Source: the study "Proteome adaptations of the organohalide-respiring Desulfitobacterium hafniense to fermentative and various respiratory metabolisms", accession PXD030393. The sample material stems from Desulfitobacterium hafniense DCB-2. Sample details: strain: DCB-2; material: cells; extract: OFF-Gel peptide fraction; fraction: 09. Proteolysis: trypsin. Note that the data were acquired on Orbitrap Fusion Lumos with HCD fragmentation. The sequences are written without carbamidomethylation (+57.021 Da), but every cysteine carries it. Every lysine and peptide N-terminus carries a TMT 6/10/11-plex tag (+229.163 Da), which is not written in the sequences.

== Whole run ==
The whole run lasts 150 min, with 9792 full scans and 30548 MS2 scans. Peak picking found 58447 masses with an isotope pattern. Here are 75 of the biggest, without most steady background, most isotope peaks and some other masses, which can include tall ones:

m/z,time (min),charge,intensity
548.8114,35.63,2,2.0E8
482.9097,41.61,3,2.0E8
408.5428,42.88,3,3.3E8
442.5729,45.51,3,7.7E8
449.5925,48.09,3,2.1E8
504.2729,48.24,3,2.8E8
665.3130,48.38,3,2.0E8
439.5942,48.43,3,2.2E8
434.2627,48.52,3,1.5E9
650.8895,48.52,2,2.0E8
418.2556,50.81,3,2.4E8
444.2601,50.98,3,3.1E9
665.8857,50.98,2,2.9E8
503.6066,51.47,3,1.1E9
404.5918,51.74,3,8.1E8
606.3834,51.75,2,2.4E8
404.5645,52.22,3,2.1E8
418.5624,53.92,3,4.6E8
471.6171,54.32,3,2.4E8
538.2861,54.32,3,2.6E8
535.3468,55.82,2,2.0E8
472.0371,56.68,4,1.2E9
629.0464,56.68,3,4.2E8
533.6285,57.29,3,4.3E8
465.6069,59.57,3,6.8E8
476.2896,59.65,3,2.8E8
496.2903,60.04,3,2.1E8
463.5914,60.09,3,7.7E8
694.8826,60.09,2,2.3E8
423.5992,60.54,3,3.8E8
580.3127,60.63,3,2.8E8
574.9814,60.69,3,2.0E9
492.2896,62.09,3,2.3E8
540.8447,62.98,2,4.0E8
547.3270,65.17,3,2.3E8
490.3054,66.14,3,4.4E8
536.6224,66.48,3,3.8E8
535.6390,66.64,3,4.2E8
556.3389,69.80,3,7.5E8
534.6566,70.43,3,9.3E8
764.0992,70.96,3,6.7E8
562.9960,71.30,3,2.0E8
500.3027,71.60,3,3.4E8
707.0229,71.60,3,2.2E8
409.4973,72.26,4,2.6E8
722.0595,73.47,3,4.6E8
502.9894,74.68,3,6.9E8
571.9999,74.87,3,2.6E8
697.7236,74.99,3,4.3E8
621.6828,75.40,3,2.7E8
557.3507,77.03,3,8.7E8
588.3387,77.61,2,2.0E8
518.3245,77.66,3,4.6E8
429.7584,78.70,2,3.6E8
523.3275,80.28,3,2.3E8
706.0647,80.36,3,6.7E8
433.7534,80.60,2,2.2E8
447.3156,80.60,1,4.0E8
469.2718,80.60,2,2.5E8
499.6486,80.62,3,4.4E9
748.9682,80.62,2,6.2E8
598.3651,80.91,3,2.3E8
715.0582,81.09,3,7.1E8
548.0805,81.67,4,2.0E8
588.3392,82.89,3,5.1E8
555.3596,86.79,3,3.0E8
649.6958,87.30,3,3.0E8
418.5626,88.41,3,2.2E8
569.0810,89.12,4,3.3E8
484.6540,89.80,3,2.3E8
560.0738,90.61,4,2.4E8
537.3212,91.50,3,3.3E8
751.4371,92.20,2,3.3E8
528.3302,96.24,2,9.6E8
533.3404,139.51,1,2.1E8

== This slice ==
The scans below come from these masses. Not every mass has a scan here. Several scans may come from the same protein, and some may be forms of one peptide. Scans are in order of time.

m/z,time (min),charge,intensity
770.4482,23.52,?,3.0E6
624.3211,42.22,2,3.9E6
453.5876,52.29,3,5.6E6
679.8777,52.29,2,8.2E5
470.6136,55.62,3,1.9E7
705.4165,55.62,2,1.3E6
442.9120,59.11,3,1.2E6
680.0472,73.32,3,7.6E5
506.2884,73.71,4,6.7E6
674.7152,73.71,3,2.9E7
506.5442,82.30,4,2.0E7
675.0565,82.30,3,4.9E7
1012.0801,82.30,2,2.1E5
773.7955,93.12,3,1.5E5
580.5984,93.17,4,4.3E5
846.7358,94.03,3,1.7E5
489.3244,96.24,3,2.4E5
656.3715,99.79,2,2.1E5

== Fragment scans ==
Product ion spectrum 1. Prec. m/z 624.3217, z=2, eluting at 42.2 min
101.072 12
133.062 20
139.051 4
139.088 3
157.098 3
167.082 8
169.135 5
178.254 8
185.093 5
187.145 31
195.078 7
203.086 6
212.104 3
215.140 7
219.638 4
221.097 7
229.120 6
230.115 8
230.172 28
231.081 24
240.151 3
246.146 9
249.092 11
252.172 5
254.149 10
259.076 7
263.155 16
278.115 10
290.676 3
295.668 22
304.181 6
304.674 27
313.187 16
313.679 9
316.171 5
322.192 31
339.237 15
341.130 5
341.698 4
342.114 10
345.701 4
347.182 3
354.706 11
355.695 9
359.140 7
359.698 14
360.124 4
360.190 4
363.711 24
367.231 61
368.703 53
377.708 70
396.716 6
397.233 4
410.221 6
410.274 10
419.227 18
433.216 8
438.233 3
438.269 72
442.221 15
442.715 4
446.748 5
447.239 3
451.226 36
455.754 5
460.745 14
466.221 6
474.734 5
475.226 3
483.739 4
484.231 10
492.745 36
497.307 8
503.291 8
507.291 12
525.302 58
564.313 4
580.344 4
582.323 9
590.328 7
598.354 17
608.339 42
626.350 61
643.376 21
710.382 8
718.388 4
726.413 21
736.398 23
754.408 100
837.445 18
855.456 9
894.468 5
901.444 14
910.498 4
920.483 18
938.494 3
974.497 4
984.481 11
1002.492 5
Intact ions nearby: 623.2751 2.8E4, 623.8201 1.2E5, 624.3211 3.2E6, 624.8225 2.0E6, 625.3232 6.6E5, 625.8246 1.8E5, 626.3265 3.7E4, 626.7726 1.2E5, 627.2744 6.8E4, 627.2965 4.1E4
Assignments:
ion	m/z
y1 +N	133.06
y2 +I	246.15
b1 +H	367.23
b2 +A	438.27
b3 +S	525.30
b4 +T	626.35
b4 2+	313.68
b5 +Q	754.41
b5 2+	377.71
b6 +M[Oxidation]	901.44
b6 2+	451.23
b7 +T	1002.49
y2-NH3	229.12
b3-H2O	507.29
b4-H2O	608.34
b4-H2O 2+	304.67
b5-H2O	736.40
b5-H2O 2+	368.70
b6-CH4SO	837.45
b6-H2O 2+	442.22
b6-NH3 2+	442.72
b7-CH4SO	938.49
b7-H2O	984.48
b7-H2O 2+	492.75
a1	339.24
a2	410.27
a3	497.31
a4	598.35
a5	726.41
a7	974.50
internal TI-CO	187.15
internal TQ-H2O	212.10
internal TI	215.14
internal M[Oxidation]T-CO	221.10
internal TQ	230.12
internal M[Oxidation]T-H2O	231.08
internal M[Oxidation]T	249.09
Imm-Q	101.07
tag ion	230.17
Assignment: HASTQM[Oxidation]TIN [99%]

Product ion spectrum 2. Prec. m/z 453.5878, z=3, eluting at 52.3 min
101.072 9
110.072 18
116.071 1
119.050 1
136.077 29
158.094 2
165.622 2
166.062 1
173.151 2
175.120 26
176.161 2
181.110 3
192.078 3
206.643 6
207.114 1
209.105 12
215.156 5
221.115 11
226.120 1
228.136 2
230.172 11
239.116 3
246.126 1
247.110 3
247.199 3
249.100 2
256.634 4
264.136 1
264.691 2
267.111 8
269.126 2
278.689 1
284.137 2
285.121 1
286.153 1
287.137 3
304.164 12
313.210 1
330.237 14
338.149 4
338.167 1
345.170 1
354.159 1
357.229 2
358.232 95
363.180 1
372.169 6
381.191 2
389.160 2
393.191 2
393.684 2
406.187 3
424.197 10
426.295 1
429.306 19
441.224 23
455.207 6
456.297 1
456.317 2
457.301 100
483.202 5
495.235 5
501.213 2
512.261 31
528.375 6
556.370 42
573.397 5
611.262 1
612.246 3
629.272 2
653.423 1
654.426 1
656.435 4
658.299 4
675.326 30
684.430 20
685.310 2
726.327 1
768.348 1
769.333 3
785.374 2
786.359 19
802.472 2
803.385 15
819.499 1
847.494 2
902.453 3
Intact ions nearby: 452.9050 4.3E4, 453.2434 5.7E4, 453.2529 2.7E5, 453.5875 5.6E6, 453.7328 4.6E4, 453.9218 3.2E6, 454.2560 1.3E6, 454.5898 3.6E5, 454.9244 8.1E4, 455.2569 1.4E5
Assignments:
ion	m/z
y1 +R	175.12
y2 +E	304.16
y3 +H	441.22
y3 2+	221.12
y4 +A	512.26
y4 2+	256.63
y5 +Y	675.33
y5 2+	338.17
y6 +Q	803.39
y7 +V	902.45
b1 +Q	358.23
b2 +V	457.30
b3 +V	556.37
b4 +Q	684.43
b5 +Y	847.49
y1-NH3	158.09
y2-H2O	286.15
y2-NH3	287.14
y3-NH3	424.20
y4-NH3	495.24
y5-NH3	658.30
y6-H2O	785.37
y6-NH3	786.36
y6-H2O 2+	393.19
y6-NH3 2+	393.68
a1	330.24
a2	429.31
a3	528.38
a4	656.44
a5	819.50
internal AH-CO	181.11
internal AH	209.11
internal VQ	228.14
internal HE-CO	239.12
internal HE-H2O	249.10
internal HE	267.11
internal AHE	338.15
internal YAH	372.17
internal YAHE	501.21
Imm-Q	101.07
Imm-H	110.07
Imm-Y	136.08
tag ion	230.17
Assignment: QVVQYAHER [99%]

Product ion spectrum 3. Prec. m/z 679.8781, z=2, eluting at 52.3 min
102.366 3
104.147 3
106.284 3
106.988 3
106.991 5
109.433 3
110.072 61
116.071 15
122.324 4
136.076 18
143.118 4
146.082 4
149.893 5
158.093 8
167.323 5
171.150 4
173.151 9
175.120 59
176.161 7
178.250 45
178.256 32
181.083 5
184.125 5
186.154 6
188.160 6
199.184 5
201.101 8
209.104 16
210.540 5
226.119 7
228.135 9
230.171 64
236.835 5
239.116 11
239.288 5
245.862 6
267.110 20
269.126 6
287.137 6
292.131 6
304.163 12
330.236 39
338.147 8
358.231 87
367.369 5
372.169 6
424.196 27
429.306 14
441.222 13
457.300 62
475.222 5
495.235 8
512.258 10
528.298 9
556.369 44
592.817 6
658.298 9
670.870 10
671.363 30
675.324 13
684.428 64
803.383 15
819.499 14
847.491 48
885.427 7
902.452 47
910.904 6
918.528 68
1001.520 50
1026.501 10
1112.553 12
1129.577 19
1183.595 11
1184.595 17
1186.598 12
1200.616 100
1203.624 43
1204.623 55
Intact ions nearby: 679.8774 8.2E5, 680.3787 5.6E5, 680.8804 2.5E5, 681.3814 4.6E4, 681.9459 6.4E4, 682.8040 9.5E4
Same neutral mass as scan 2, at another charge and at about the same time. The peaks in common include scan 2's b5, y1, y2, y3, y4, y5, y6 and y7.
Assignments:
ion	m/z
y1 +R	175.12
y2 +E	304.16
y3 +H	441.22
y4 +A	512.26
y5 +Y	675.32
y6 +Q	803.38
y7 +V	902.45
y8 +V	1001.52
b1 +Q	358.23
b2 +V	457.30
b3 +V	556.37
b4 +Q	684.43
b5 +Y	847.49
b6 +A	918.53
b7 2+ +H	528.30
b8 2+ +E	592.82
y1-NH3	158.09
y2-NH3	287.14
y3-NH3	424.20
y4-NH3	495.24
y5-NH3	658.30
y7-NH3	885.43
a1	330.24
a2	429.31
a5	819.50
precursor-H2O 2+	670.87
precursor-NH3 2+	671.36
internal AH	209.10
internal VQ	228.14
internal HE-CO	239.12
internal HE	267.11
internal QY	292.13
internal AHE	338.15
internal YAH	372.17
Imm-H	110.07
Imm-Y	136.08
tag ion	230.17
Assignment: QVVQYAHER [99%]

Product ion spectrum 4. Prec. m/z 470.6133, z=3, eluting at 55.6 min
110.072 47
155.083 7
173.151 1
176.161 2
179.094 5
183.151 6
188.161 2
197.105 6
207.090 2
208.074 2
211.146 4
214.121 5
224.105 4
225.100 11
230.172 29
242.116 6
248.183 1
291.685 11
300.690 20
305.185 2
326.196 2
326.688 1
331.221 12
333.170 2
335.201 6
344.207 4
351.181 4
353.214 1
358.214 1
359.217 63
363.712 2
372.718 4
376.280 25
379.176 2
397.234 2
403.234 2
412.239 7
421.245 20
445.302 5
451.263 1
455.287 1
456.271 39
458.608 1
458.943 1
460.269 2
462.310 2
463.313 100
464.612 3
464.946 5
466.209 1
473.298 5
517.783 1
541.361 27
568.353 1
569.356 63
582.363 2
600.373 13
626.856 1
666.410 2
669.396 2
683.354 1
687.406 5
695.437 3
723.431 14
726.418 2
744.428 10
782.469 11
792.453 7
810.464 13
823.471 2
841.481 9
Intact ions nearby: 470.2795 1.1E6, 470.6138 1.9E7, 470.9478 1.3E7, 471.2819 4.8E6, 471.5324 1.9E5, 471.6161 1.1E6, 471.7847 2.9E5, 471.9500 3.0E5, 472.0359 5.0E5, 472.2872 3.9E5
Assignments:
ion	m/z
y1 +K	376.28
y2 +S	463.31
y3 +H	600.37
y3 2+	300.69
y4 +S	687.41
y4 2+	344.21
y5 +G	744.43
y5 2+	372.72
y6 +P	841.48
y6 2+	421.25
b1 +E	359.22
b2 +P	456.27
b3 +L	569.36
b4 +P	666.41
b5 +G	723.43
b6 +S	810.46
b8 2+ +HS	517.78
y2-H2O	445.30
y3-H2O	582.36
y3-H2O 2+	291.69
y4-H2O	669.40
y4-H2O 2+	335.20
y5-H2O	726.42
y5-H2O 2+	363.71
y6-H2O	823.47
y6-H2O 2+	412.24
b6-H2O	792.45
a1	331.22
a3	541.36
a5	695.44
a6	782.47
precursor-H2O 3+	464.61
internal PG	155.08
internal PL-CO	183.15
internal SH-CO	197.11
internal SH-H2O	207.09
internal PL	211.15
internal PGS-H2O	224.11
internal SH	225.10
internal PGS	242.12
internal PGSH	379.18
internal PGSHS	466.21
Imm-H	110.07
tag ion	230.17
Assignment: EPLPGSHSK [99%]

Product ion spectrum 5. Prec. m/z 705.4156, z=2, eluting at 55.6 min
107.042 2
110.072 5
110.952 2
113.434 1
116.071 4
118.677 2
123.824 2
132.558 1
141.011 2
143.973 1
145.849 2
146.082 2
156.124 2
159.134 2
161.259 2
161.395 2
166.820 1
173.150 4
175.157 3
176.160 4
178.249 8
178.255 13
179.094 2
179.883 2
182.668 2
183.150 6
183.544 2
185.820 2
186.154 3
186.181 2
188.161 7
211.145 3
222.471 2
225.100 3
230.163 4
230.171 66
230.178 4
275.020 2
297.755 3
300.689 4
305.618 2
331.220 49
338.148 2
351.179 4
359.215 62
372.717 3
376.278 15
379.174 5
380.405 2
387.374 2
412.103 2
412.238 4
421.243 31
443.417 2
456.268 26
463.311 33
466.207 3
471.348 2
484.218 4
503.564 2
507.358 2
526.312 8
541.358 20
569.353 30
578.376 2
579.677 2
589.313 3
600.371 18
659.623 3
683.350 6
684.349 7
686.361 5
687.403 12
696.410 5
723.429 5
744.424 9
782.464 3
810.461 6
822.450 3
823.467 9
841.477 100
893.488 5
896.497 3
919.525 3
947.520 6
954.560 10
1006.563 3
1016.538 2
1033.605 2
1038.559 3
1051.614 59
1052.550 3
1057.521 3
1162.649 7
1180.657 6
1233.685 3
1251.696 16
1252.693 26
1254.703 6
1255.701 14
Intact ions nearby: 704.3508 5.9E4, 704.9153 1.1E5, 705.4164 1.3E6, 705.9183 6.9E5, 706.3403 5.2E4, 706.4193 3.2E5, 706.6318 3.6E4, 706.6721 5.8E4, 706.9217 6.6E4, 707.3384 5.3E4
Same neutral mass as scan 4, in a different charge state and at about the same time. The peaks in common include scan 4's y1, y2, y3, y4, y5, y5 2+, y6 and y6 2+.
Assignments:
ion	m/z
y1 +K	376.28
y2 +S	463.31
y3 +H	600.37
y4 +S	687.40
y5 +G	744.42
y5 2+	372.72
y6 +P	841.48
y6 2+	421.24
y7 +L	954.56
y8 +P	1051.61
y8 2+	526.31
b1 +E	359.22
b2 +P	456.27
b3 +L	569.35
b5 +PG	723.43
b6 +S	810.46
b7 +H	947.52
y6-H2O	823.47
y6-H2O 2+	412.24
y8-H2O	1033.61
b8-H2O	1016.54
a1	331.22
a3	541.36
a6	782.46
a7	919.53
precursor-H2O 2+	696.41
internal PL-CO	183.15
internal PL	211.15
internal SH	225.10
internal PGSH	379.17
internal PGSHS	466.21
internal PLPGSH	589.31
Imm-H	110.07
tag ion	230.17
Assignment: EPLPGSHSK [99%]

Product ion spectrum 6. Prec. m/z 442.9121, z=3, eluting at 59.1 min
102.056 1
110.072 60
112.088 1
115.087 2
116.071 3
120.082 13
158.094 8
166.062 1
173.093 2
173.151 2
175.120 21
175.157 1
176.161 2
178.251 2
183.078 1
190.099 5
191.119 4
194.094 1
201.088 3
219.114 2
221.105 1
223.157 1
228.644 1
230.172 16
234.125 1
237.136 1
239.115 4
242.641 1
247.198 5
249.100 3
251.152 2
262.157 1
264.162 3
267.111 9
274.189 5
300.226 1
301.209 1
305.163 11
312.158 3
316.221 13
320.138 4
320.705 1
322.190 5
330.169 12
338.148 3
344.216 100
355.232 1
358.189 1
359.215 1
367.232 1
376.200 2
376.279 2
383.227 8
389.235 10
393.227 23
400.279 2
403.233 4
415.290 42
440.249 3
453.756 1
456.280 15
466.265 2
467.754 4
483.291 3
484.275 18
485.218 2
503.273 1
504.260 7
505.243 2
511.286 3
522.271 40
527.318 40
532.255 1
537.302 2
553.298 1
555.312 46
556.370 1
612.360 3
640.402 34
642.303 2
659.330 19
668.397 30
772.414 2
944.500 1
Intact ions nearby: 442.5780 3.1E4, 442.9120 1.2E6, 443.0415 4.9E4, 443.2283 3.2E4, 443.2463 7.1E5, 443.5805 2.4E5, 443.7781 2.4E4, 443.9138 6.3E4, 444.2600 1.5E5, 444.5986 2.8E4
Assignments:
ion	m/z
y1 +R	175.12
y2 +F	322.19
y3 +A	393.23
y4 +E	522.27
y5 +H	659.33
y5 2+	330.17
y6 +L	772.41
y8 +TA	944.50
b1 +H[Oxidation]	383.23
b2 +T	484.28
b2 2+	242.64
b3 +A	555.31
b4 +L	668.40
b5 2+ +H	403.23
b6 2+ +E	467.75
b7 2+ +A	503.27
y1-NH3	158.09
y2-NH3	305.16
y3-NH3	376.20
y4-H2O	504.26
y4-NH3	505.24
y5-NH3	642.30
b2-H2O	466.27
b3-H2O	537.30
a1	355.23
a2	456.28
a3	527.32
a4	640.40
internal TA	173.09
internal EA-H2O	183.08
internal AF-CO	191.12
internal EA	201.09
internal AF	219.11
internal LH-CO	223.16
internal HE-CO	239.12
internal HE-H2O	249.10
internal LH	251.15
internal HE	267.11
internal HEA-H2O	320.14
internal HEA	338.15
internal HEAF	485.22
Imm-E	102.06
Imm-H	110.07
Imm-R-NH3	112.09
Imm-F	120.08
tag ion	230.17
Assignment: H[Oxidation]TALHEAFR [90%]

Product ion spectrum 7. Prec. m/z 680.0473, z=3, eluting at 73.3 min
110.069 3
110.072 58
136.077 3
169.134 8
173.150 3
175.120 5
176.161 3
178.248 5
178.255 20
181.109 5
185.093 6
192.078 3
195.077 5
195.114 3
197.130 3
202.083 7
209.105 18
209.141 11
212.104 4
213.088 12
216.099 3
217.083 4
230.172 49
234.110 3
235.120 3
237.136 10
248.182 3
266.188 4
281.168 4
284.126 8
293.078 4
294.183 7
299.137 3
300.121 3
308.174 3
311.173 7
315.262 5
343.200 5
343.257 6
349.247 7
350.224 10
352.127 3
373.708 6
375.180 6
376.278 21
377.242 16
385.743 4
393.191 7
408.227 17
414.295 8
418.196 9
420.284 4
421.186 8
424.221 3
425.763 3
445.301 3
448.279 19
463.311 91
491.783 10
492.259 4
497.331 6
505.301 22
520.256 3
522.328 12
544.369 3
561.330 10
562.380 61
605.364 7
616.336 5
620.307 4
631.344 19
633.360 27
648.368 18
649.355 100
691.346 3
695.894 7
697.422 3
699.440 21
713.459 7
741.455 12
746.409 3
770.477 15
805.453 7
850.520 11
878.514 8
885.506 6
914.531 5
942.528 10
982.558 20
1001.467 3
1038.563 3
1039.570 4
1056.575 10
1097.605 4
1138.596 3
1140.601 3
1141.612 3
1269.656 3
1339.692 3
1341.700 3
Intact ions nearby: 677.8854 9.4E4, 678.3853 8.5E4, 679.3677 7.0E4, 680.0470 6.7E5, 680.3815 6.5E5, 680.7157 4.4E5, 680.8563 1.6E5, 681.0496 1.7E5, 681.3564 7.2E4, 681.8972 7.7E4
Assignments:
ion	m/z
y1 +K	376.28
y2 +S	463.31
y3 +V	562.38
y4 +H	699.44
y4 2+	350.22
y5 +A	770.48
y5 2+	385.74
y6 +D	885.51
y7 +P	982.56
y7 2+	491.78
b1 +F	377.24
b2 +A	448.28
b3 +G	505.30
b4 +Q	633.36
b5 +P[Oxidation]	746.41
b7 +PV	942.53
b8 +N	1056.58
b11 +PDA	1339.69
y2-H2O	445.30
y3-H2O	544.37
b4-NH3	616.34
b8-H2O	1038.56
a1	349.25
a2	420.28
a4	605.36
a7	914.53
internal PV-CO	169.13
internal AH-CO	181.11
internal PD-CO	185.09
internal PV	197.13
internal AH	209.11
internal HV-CO	209.14
internal NP	212.10
internal PD	213.09
internal HV	237.14
internal PDA	284.13
internal GQP[Oxidation]	299.14
internal AHV	308.17
internal PVN	311.17
internal PVNP	408.23
internal PDAH	421.19
internal P[Oxidation]PVN	424.22
internal PDAHV	520.26
Imm-H	110.07
tag ion	230.17
b8-H2O 13C	1039.57
Assignment: FAGQP[Oxidation]PVNPDAHVSK [70%]

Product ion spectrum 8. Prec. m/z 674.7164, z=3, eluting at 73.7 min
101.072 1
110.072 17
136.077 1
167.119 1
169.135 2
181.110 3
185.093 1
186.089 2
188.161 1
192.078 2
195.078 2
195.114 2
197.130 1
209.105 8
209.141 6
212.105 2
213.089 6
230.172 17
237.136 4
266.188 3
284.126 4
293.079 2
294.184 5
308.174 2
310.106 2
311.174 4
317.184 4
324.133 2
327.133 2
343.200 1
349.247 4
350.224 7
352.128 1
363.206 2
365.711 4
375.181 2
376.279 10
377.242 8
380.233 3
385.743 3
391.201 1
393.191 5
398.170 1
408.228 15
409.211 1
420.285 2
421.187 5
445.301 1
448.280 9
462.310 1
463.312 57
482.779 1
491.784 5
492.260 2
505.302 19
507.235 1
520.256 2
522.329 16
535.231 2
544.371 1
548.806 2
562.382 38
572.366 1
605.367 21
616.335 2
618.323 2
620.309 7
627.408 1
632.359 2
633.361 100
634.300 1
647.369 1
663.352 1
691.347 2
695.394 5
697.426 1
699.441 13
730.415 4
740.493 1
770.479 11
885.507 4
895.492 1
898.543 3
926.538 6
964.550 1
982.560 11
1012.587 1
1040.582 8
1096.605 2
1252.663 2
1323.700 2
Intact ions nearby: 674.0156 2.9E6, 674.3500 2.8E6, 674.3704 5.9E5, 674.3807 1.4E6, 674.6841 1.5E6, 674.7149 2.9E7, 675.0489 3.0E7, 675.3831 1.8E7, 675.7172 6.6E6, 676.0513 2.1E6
Assignments:
ion	m/z
y1 +K	376.28
y2 +S	463.31
y3 +V	562.38
y4 +H	699.44
y4 2+	350.22
y5 +A	770.48
y5 2+	385.74
y6 +D	885.51
y7 +P	982.56
y7 2+	491.78
y8 +N	1096.61
y8 2+	548.81
y11 2+ +PPV	695.39
b1 +F	377.24
b2 +A	448.28
b3 +G	505.30
b4 +Q	633.36
b5 +P	730.42
b7 +PV	926.54
b8 +N	1040.58
b10 +PD	1252.66
b11 +A	1323.70
y2-H2O	445.30
y3-H2O	544.37
y7-H2O	964.55
y7-H2O 2+	482.78
b4-NH3	616.34
a1	349.25
a2	420.29
a4	605.37
a7	898.54
a8	1012.59
internal PP-CO	167.12
internal PV-CO	169.14
internal AH-CO	181.11
internal PD-CO	185.09
internal GQ	186.09
internal PP	195.11
internal PV	197.13
internal AH	209.11
internal HV-CO	209.14
internal NP	212.11
internal PD	213.09
internal HV	237.14
internal PDA	284.13
internal PPV	294.18
internal AHV	308.17
internal PVN	311.17
internal DAH	324.13
internal NPD	327.13
internal NPDA	398.17
internal PPVN	408.23
internal PDAH	421.19
internal PDAHV	520.26
internal PPVNPD	620.31
Imm-Q	101.07
Imm-H	110.07
tag ion	230.17
Assignment: FAGQPPVNPDAHVSK [99%]

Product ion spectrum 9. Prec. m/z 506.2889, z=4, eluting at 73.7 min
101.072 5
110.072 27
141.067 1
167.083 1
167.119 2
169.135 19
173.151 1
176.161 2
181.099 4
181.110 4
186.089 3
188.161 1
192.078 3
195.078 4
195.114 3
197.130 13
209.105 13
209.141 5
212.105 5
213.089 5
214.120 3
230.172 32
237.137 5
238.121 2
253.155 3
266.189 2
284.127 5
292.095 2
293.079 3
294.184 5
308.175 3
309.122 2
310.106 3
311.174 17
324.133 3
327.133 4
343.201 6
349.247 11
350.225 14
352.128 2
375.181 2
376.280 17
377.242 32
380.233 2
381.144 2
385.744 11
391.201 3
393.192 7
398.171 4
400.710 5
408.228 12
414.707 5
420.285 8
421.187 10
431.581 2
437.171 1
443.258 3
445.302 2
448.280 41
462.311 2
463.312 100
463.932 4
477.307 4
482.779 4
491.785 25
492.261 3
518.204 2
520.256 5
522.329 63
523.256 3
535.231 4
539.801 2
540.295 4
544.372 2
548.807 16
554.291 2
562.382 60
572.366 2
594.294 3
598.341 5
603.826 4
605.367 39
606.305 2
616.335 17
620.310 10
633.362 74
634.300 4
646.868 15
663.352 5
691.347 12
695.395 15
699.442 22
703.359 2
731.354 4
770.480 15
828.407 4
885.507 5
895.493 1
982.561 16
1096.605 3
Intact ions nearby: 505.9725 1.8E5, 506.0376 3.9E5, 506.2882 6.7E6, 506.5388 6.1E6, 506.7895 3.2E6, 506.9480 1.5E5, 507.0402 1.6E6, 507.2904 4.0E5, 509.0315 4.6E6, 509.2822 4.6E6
The same neutral mass as scan 8, at another charge and at about the same time. The peaks in common include scan 8's y5, y5 2+, y6, y7, y7 2+, y8, y8 2+ and y11 2+.
Assignments:
ion	m/z
y1 +K	376.28
y2 +S	463.31
y3 +V	562.38
y4 +H	699.44
y4 2+	350.23
y5 +A	770.48
y5 2+	385.74
y6 +D	885.51
y6 2+	443.26
y7 +P	982.56
y7 2+	491.79
y8 +N	1096.61
y8 2+	548.81
y9 2+ +V	598.34
y10 2+ +P	646.87
y10 3+	431.58
y11 2+ +P	695.40
y11 3+	463.93
b1 +F	377.24
b2 +A	448.28
b4 +GQ	633.36
y2-H2O	445.30
y3-H2O	544.37
y7-H2O 2+	482.78
y8-H2O 2+	539.80
y8-NH3 2+	540.30
b4-NH3	616.34
a1	349.25
a2	420.29
a3	477.31
a4	605.37
internal PP-CO	167.12
internal PV-CO	169.14
internal AH-CO	181.11
internal GQ	186.09
internal PP	195.11
internal PV	197.13
internal AH	209.11
internal HV-CO	209.14
internal NP	212.11
internal PD	213.09
internal VN	214.12
internal HV	237.14
internal PDA	284.13
internal PPV	294.18
internal AHV	308.18
internal PVN	311.17
internal DAH	324.13
internal NPD	327.13
internal NPDA	398.17
internal PPVN	408.23
internal PDAH	421.19
internal PDAHV	520.26
internal PVNPD	523.26
internal PVNPDA	594.29
internal PPVNPD	620.31
Imm-Q	101.07
Imm-H	110.07
tag ion	230.17
Assignment: FAGQPPVNPDAHVSK [99%]

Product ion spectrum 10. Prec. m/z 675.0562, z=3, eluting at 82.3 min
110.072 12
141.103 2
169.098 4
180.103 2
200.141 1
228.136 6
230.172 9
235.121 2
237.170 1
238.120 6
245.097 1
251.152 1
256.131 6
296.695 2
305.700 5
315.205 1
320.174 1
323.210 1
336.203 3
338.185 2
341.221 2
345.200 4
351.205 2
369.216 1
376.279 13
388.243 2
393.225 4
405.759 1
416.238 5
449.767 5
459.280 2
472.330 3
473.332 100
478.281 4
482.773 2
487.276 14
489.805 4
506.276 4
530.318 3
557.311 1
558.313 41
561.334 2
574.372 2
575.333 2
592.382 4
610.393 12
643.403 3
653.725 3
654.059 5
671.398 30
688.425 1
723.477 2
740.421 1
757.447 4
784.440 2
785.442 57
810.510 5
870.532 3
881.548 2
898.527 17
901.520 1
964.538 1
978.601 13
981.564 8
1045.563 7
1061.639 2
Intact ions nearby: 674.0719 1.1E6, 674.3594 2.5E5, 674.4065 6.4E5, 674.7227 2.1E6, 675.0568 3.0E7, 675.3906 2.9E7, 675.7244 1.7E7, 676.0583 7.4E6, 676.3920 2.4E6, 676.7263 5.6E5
Assignments:
ion	m/z
y1 +K	376.28
y2 +P	473.33
y2 2+	237.17
y3 +H	610.39
y3 2+	305.70
y4 +I	723.48
y5 +S	810.51
y5 2+	405.76
y6 +A	881.55
y7 +P	978.60
y7 2+	489.81
b1 +D	345.20
b2 +A	416.24
b3 +A	487.28
b4 +A	558.31
b5 +L	671.40
b6 +N	785.44
b7 +L	898.53
b8 +M[Oxidation]	1045.56
y3-H2O	592.38
y8-CH4SO	1061.64
b8-CH4SO	981.56
a2	388.24
a3	459.28
a4	530.32
a5	643.40
a6	757.45
a7	870.53
precursor-CH4SO 3+	653.73
internal PA-CO	141.10
internal PA	169.10
internal LN-CO	200.14
internal LN	228.14
internal HP	235.12
internal PAS-H2O	238.12
internal M[Oxidation]P	245.10
internal IH	251.15
internal PAS	256.13
internal SIH-H2O	320.17
internal SIH	338.19
internal LNL	341.22
internal PASI	369.22
internal PASIH	506.28
Imm-H	110.07
tag ion	230.17
precursor-CH4SO 3+ 13C	654.06
Assignment: DAAALNLM[Oxidation]PASIHPK [99%]

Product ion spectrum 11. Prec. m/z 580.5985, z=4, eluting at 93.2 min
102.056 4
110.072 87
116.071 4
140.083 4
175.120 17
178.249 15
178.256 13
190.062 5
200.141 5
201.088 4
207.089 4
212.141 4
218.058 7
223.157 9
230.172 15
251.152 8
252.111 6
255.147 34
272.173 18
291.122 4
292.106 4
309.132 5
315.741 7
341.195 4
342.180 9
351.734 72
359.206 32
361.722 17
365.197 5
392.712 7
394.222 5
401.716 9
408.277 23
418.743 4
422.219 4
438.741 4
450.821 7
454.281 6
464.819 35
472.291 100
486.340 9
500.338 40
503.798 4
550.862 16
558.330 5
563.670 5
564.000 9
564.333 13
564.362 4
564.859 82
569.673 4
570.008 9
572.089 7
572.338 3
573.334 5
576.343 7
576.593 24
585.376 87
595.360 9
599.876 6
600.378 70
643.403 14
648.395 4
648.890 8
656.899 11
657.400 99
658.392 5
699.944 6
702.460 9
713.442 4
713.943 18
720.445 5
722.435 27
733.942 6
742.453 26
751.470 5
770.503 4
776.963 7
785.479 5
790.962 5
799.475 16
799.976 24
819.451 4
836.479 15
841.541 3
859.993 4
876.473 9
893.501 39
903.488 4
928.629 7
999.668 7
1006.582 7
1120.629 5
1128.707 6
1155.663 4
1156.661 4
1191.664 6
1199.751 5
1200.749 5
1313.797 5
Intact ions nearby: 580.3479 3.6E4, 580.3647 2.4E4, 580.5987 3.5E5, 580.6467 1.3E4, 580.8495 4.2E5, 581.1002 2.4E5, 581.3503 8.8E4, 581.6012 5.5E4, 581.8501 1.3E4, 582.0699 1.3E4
Assignments:
ion	m/z
y1 +R	175.12
y2 +P	272.17
y3 +S	359.21
y4 +L	472.29
y5 +L	585.38
y6 +H	722.44
y6 2+	361.72
y7 +N	836.48
y7 2+	418.74
y8 +G	893.50
y9 +L	1006.58
y9 2+	503.80
y10 +N	1120.63
y11 +A	1191.66
b2 +KD	702.46
b2 2+	351.73
b3 2+ +L	408.28
b4 +L	928.63
b4 2+	464.82
b5 +A	999.67
b5 2+	500.34
b6 +E	1128.71
b6 2+	564.86
b7 +A	1199.75
b7 2+	600.38
b8 +N	1313.80
b8 2+	657.40
b9 2+ +L	713.94
b10 2+ +G	742.45
b11 2+ +N	799.48
y2-NH3	255.15
y3-H2O	341.20
y3-NH3	342.18
y4-H2O	454.28
y7-NH3	819.45
y8-NH3	876.47
y8-NH3 2+	438.74
b8-H2O 2+	648.40
b8-NH3 2+	648.89
b10-NH3 2+	733.94
b11-NH3 2+	790.96
precursor-NH3 4+	576.34
internal AE	201.09
internal HL-CO	223.16
internal HL	251.15
internal NH	252.11
internal GNH	309.13
internal NHL	365.20
internal LGNH	422.22
Imm-E	102.06
Imm-H	110.07
tag ion	230.17
b11 2+ 13C	799.98
b7 13C	1200.75
Assignment: KDLLAEANLGNHLLSPR [99%]

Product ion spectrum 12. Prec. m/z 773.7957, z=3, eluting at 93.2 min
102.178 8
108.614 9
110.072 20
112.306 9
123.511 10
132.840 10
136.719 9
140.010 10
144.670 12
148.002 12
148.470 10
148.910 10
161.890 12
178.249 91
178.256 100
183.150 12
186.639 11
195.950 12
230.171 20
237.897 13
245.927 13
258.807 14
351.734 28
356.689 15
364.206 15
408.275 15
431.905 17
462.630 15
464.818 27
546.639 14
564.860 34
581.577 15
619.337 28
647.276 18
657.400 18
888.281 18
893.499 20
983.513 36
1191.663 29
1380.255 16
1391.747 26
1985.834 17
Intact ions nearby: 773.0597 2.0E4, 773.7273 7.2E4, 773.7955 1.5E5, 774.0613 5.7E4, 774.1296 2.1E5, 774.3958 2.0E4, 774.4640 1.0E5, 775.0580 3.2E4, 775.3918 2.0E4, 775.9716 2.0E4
The same neutral mass as scan 11, at another charge and at about the same time. The peaks in common include scan 11's b2 2+, b3 2+, b4 2+, b6 2+, b8 2+, y8 and y11.
Assignments:
ion	m/z
y8	893.50
y11 +ANL	1191.66
y13 +AE	1391.75
b2 2+ +KD	351.73
b3 2+ +L	408.28
b4 2+ +L	464.82
b6 2+ +AE	564.86
b8 2+ +AN	657.40
Imm-H	110.07
tag ion	230.17
Assignment: KDLLAEANLGNHLLSPR [90%]

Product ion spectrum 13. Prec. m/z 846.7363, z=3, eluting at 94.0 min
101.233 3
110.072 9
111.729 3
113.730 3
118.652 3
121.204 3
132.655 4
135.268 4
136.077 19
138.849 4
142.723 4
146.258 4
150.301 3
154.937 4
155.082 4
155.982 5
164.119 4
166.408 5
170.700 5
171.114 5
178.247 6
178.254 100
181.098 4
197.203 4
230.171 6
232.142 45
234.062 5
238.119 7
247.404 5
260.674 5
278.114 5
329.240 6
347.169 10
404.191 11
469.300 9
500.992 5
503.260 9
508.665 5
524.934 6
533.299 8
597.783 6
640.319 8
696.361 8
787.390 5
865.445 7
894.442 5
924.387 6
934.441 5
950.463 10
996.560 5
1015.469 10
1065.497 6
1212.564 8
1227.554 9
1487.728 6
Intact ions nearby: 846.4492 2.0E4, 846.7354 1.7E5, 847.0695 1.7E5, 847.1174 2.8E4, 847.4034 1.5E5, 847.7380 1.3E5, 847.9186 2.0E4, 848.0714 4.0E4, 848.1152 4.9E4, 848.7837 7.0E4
Assignments:
ion	m/z
y2 +GR	232.14
y3 +N[Deamidated]	347.17
y4 +G	404.19
y5 +V	503.26
y6 +H	640.32
y7 +F	787.39
y10 +YNY	1227.55
b1 +V	329.24
b3 +GM[Oxidation]	533.30
b4 +Y	696.36
b9	1212.56
b3-CH4SO	469.30
b7-CH4SO	950.46
Imm-H	110.07
Imm-Y	136.08
tag ion	230.17
Assignment: VGM[Oxidation]YTCGPTVYNYFHVGN[Deamidated]GR [99%]

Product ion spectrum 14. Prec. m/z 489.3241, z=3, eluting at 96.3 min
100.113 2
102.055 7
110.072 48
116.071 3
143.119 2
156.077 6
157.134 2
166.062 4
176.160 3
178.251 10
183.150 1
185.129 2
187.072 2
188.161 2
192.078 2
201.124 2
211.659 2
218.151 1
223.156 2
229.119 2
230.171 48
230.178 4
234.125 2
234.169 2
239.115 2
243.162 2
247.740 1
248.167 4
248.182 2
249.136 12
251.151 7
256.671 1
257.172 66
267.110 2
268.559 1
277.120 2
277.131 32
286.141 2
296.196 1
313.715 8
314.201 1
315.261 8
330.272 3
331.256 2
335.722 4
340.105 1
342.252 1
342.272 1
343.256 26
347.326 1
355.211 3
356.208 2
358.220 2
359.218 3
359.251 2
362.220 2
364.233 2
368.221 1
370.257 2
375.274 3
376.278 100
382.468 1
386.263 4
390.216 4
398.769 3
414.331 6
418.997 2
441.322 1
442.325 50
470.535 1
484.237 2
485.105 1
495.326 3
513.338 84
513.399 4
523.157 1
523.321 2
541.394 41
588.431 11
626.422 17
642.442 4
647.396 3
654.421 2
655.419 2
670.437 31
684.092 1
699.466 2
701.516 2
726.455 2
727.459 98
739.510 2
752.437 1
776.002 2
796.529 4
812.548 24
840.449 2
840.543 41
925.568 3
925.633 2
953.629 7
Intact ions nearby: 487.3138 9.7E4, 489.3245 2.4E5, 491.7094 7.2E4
Assignments:
ion	m/z
y1 +K	376.28
y2 +H	513.34
y2 2+	257.17
y3 +L	626.42
y3 2+	313.72
y4 +L	739.51
y4 2+	370.26
y5 +G	796.53
y5 2+	398.77
y6 +E	925.57
b1 +L	343.26
b2 +V	442.33
b3 +V	541.39
b4 +E	670.44
b5 +G	727.46
b6 +L	840.54
b7 +L	953.63
y1-NH3	359.25
y2-H2O	495.33
a1	315.26
a2	414.33
a3	513.40
a4	642.44
a5	699.47
a6	812.55
a7	925.63
internal EG	187.07
internal VE-CO	201.12
internal LH-CO	223.16
internal VE	229.12
internal LH	251.15
internal VEG	286.14
internal LLH	364.23
Imm-E	102.06
Imm-H	110.07
tag ion	230.17
Assignment: LVVEGLLHK [99%]

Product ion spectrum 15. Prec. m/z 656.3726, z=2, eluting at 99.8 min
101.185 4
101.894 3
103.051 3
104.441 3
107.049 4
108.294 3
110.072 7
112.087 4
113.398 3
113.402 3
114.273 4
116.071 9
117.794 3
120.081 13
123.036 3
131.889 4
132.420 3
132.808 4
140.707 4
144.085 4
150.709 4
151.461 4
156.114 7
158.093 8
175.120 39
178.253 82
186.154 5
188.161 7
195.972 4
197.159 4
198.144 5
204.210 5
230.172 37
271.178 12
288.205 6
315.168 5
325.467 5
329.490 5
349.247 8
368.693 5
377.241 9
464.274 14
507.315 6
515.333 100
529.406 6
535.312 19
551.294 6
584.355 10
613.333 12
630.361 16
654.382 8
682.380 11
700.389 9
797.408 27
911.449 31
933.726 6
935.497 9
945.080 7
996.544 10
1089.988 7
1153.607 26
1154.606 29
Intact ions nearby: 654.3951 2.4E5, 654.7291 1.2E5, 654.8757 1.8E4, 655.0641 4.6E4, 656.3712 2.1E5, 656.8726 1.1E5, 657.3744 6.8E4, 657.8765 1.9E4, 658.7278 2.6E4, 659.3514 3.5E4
Assignments:
ion	m/z
y1 +R	175.12
y2 +L	288.21
y5 +GGI	515.33
y6 +N[Deamidated]	630.36
y9 +SAF	935.50
b1 +F	377.24
b2 +S	464.27
b3 +A	535.31
b4 +F	682.38
b5 +N[Deamidated]	797.41
b7 +GG	911.45
y1-NH3	158.09
y2-NH3	271.18
y6-NH3	613.33
a1	349.25
a3	507.32
a4	654.38
Imm-R-NH3	112.09
Imm-F	120.08
tag ion	230.17
Assignment: FSAFN[Deamidated]GGILR [99%]

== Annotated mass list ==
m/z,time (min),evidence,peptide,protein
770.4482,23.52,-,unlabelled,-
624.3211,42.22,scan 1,HASTQM[Oxidation]TIN,Peptidase U32 (B8G0M8)
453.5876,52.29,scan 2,QVVQYAHER,Peptidase U32 (B8G0M8)
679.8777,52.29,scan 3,QVVQYAHER,Peptidase U32 (B8G0M8)
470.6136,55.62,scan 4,EPLPGSHSK,Peptidase U32 (B8G0M8)
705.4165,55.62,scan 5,EPLPGSHSK,Peptidase U32 (B8G0M8)
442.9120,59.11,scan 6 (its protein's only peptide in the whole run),H[Oxidation]TALHEAFR,ftsZ (rests on one peptide)
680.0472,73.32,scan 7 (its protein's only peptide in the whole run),FAGQP[Oxidation]PVNPDAHVSK (uncertain),"DUF1156 domain-containing protein (B8FV57), if the peptide is right (rests on one peptide)"
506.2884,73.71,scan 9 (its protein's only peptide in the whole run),FAGQPPVNPDAHVSK,DUF1156 domain-containing protein (B8FV57) (rests on one peptide)
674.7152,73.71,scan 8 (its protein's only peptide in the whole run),FAGQPPVNPDAHVSK,DUF1156 domain-containing protein (B8FV57) (rests on one peptide)
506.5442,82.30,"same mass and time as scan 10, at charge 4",DAAALNLM[Oxidation]PASIHPK,cysS
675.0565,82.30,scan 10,DAAALNLM[Oxidation]PASIHPK,cysS
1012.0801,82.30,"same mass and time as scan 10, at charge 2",DAAALNLM[Oxidation]PASIHPK,cysS
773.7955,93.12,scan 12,KDLLAEANLGNHLLSPR,Peptidase U32 (B8G0M8)
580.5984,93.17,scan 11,KDLLAEANLGNHLLSPR,Peptidase U32 (B8G0M8)
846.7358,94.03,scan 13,VGM[Oxidation]YTCGPTVYNYFHVGN[Deamidated]GR,cysS
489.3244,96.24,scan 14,LVVEGLLHK,Peptidase U32 (B8G0M8)
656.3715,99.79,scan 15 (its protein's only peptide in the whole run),FSAFN[Deamidated]GGILR,Inner-membrane translocator (B8FXD4) (rests on one peptide)

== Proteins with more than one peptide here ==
- Scans 1, 2, 3, 4, 5, 11, 12 and 14: 5 peptides of Peptidase U32 (Dhaf_0229, B8G0M8). These scans cover residues 58-66, 122-130, 216-232, 512-520 and 559-567 of its 872 residues.
- Scans 10 and 13: 2 peptides of Cysteine--tRNA ligase (cysS, B8G1U2). These scans cover residues 24-43 and 100-114 of its 477 residues.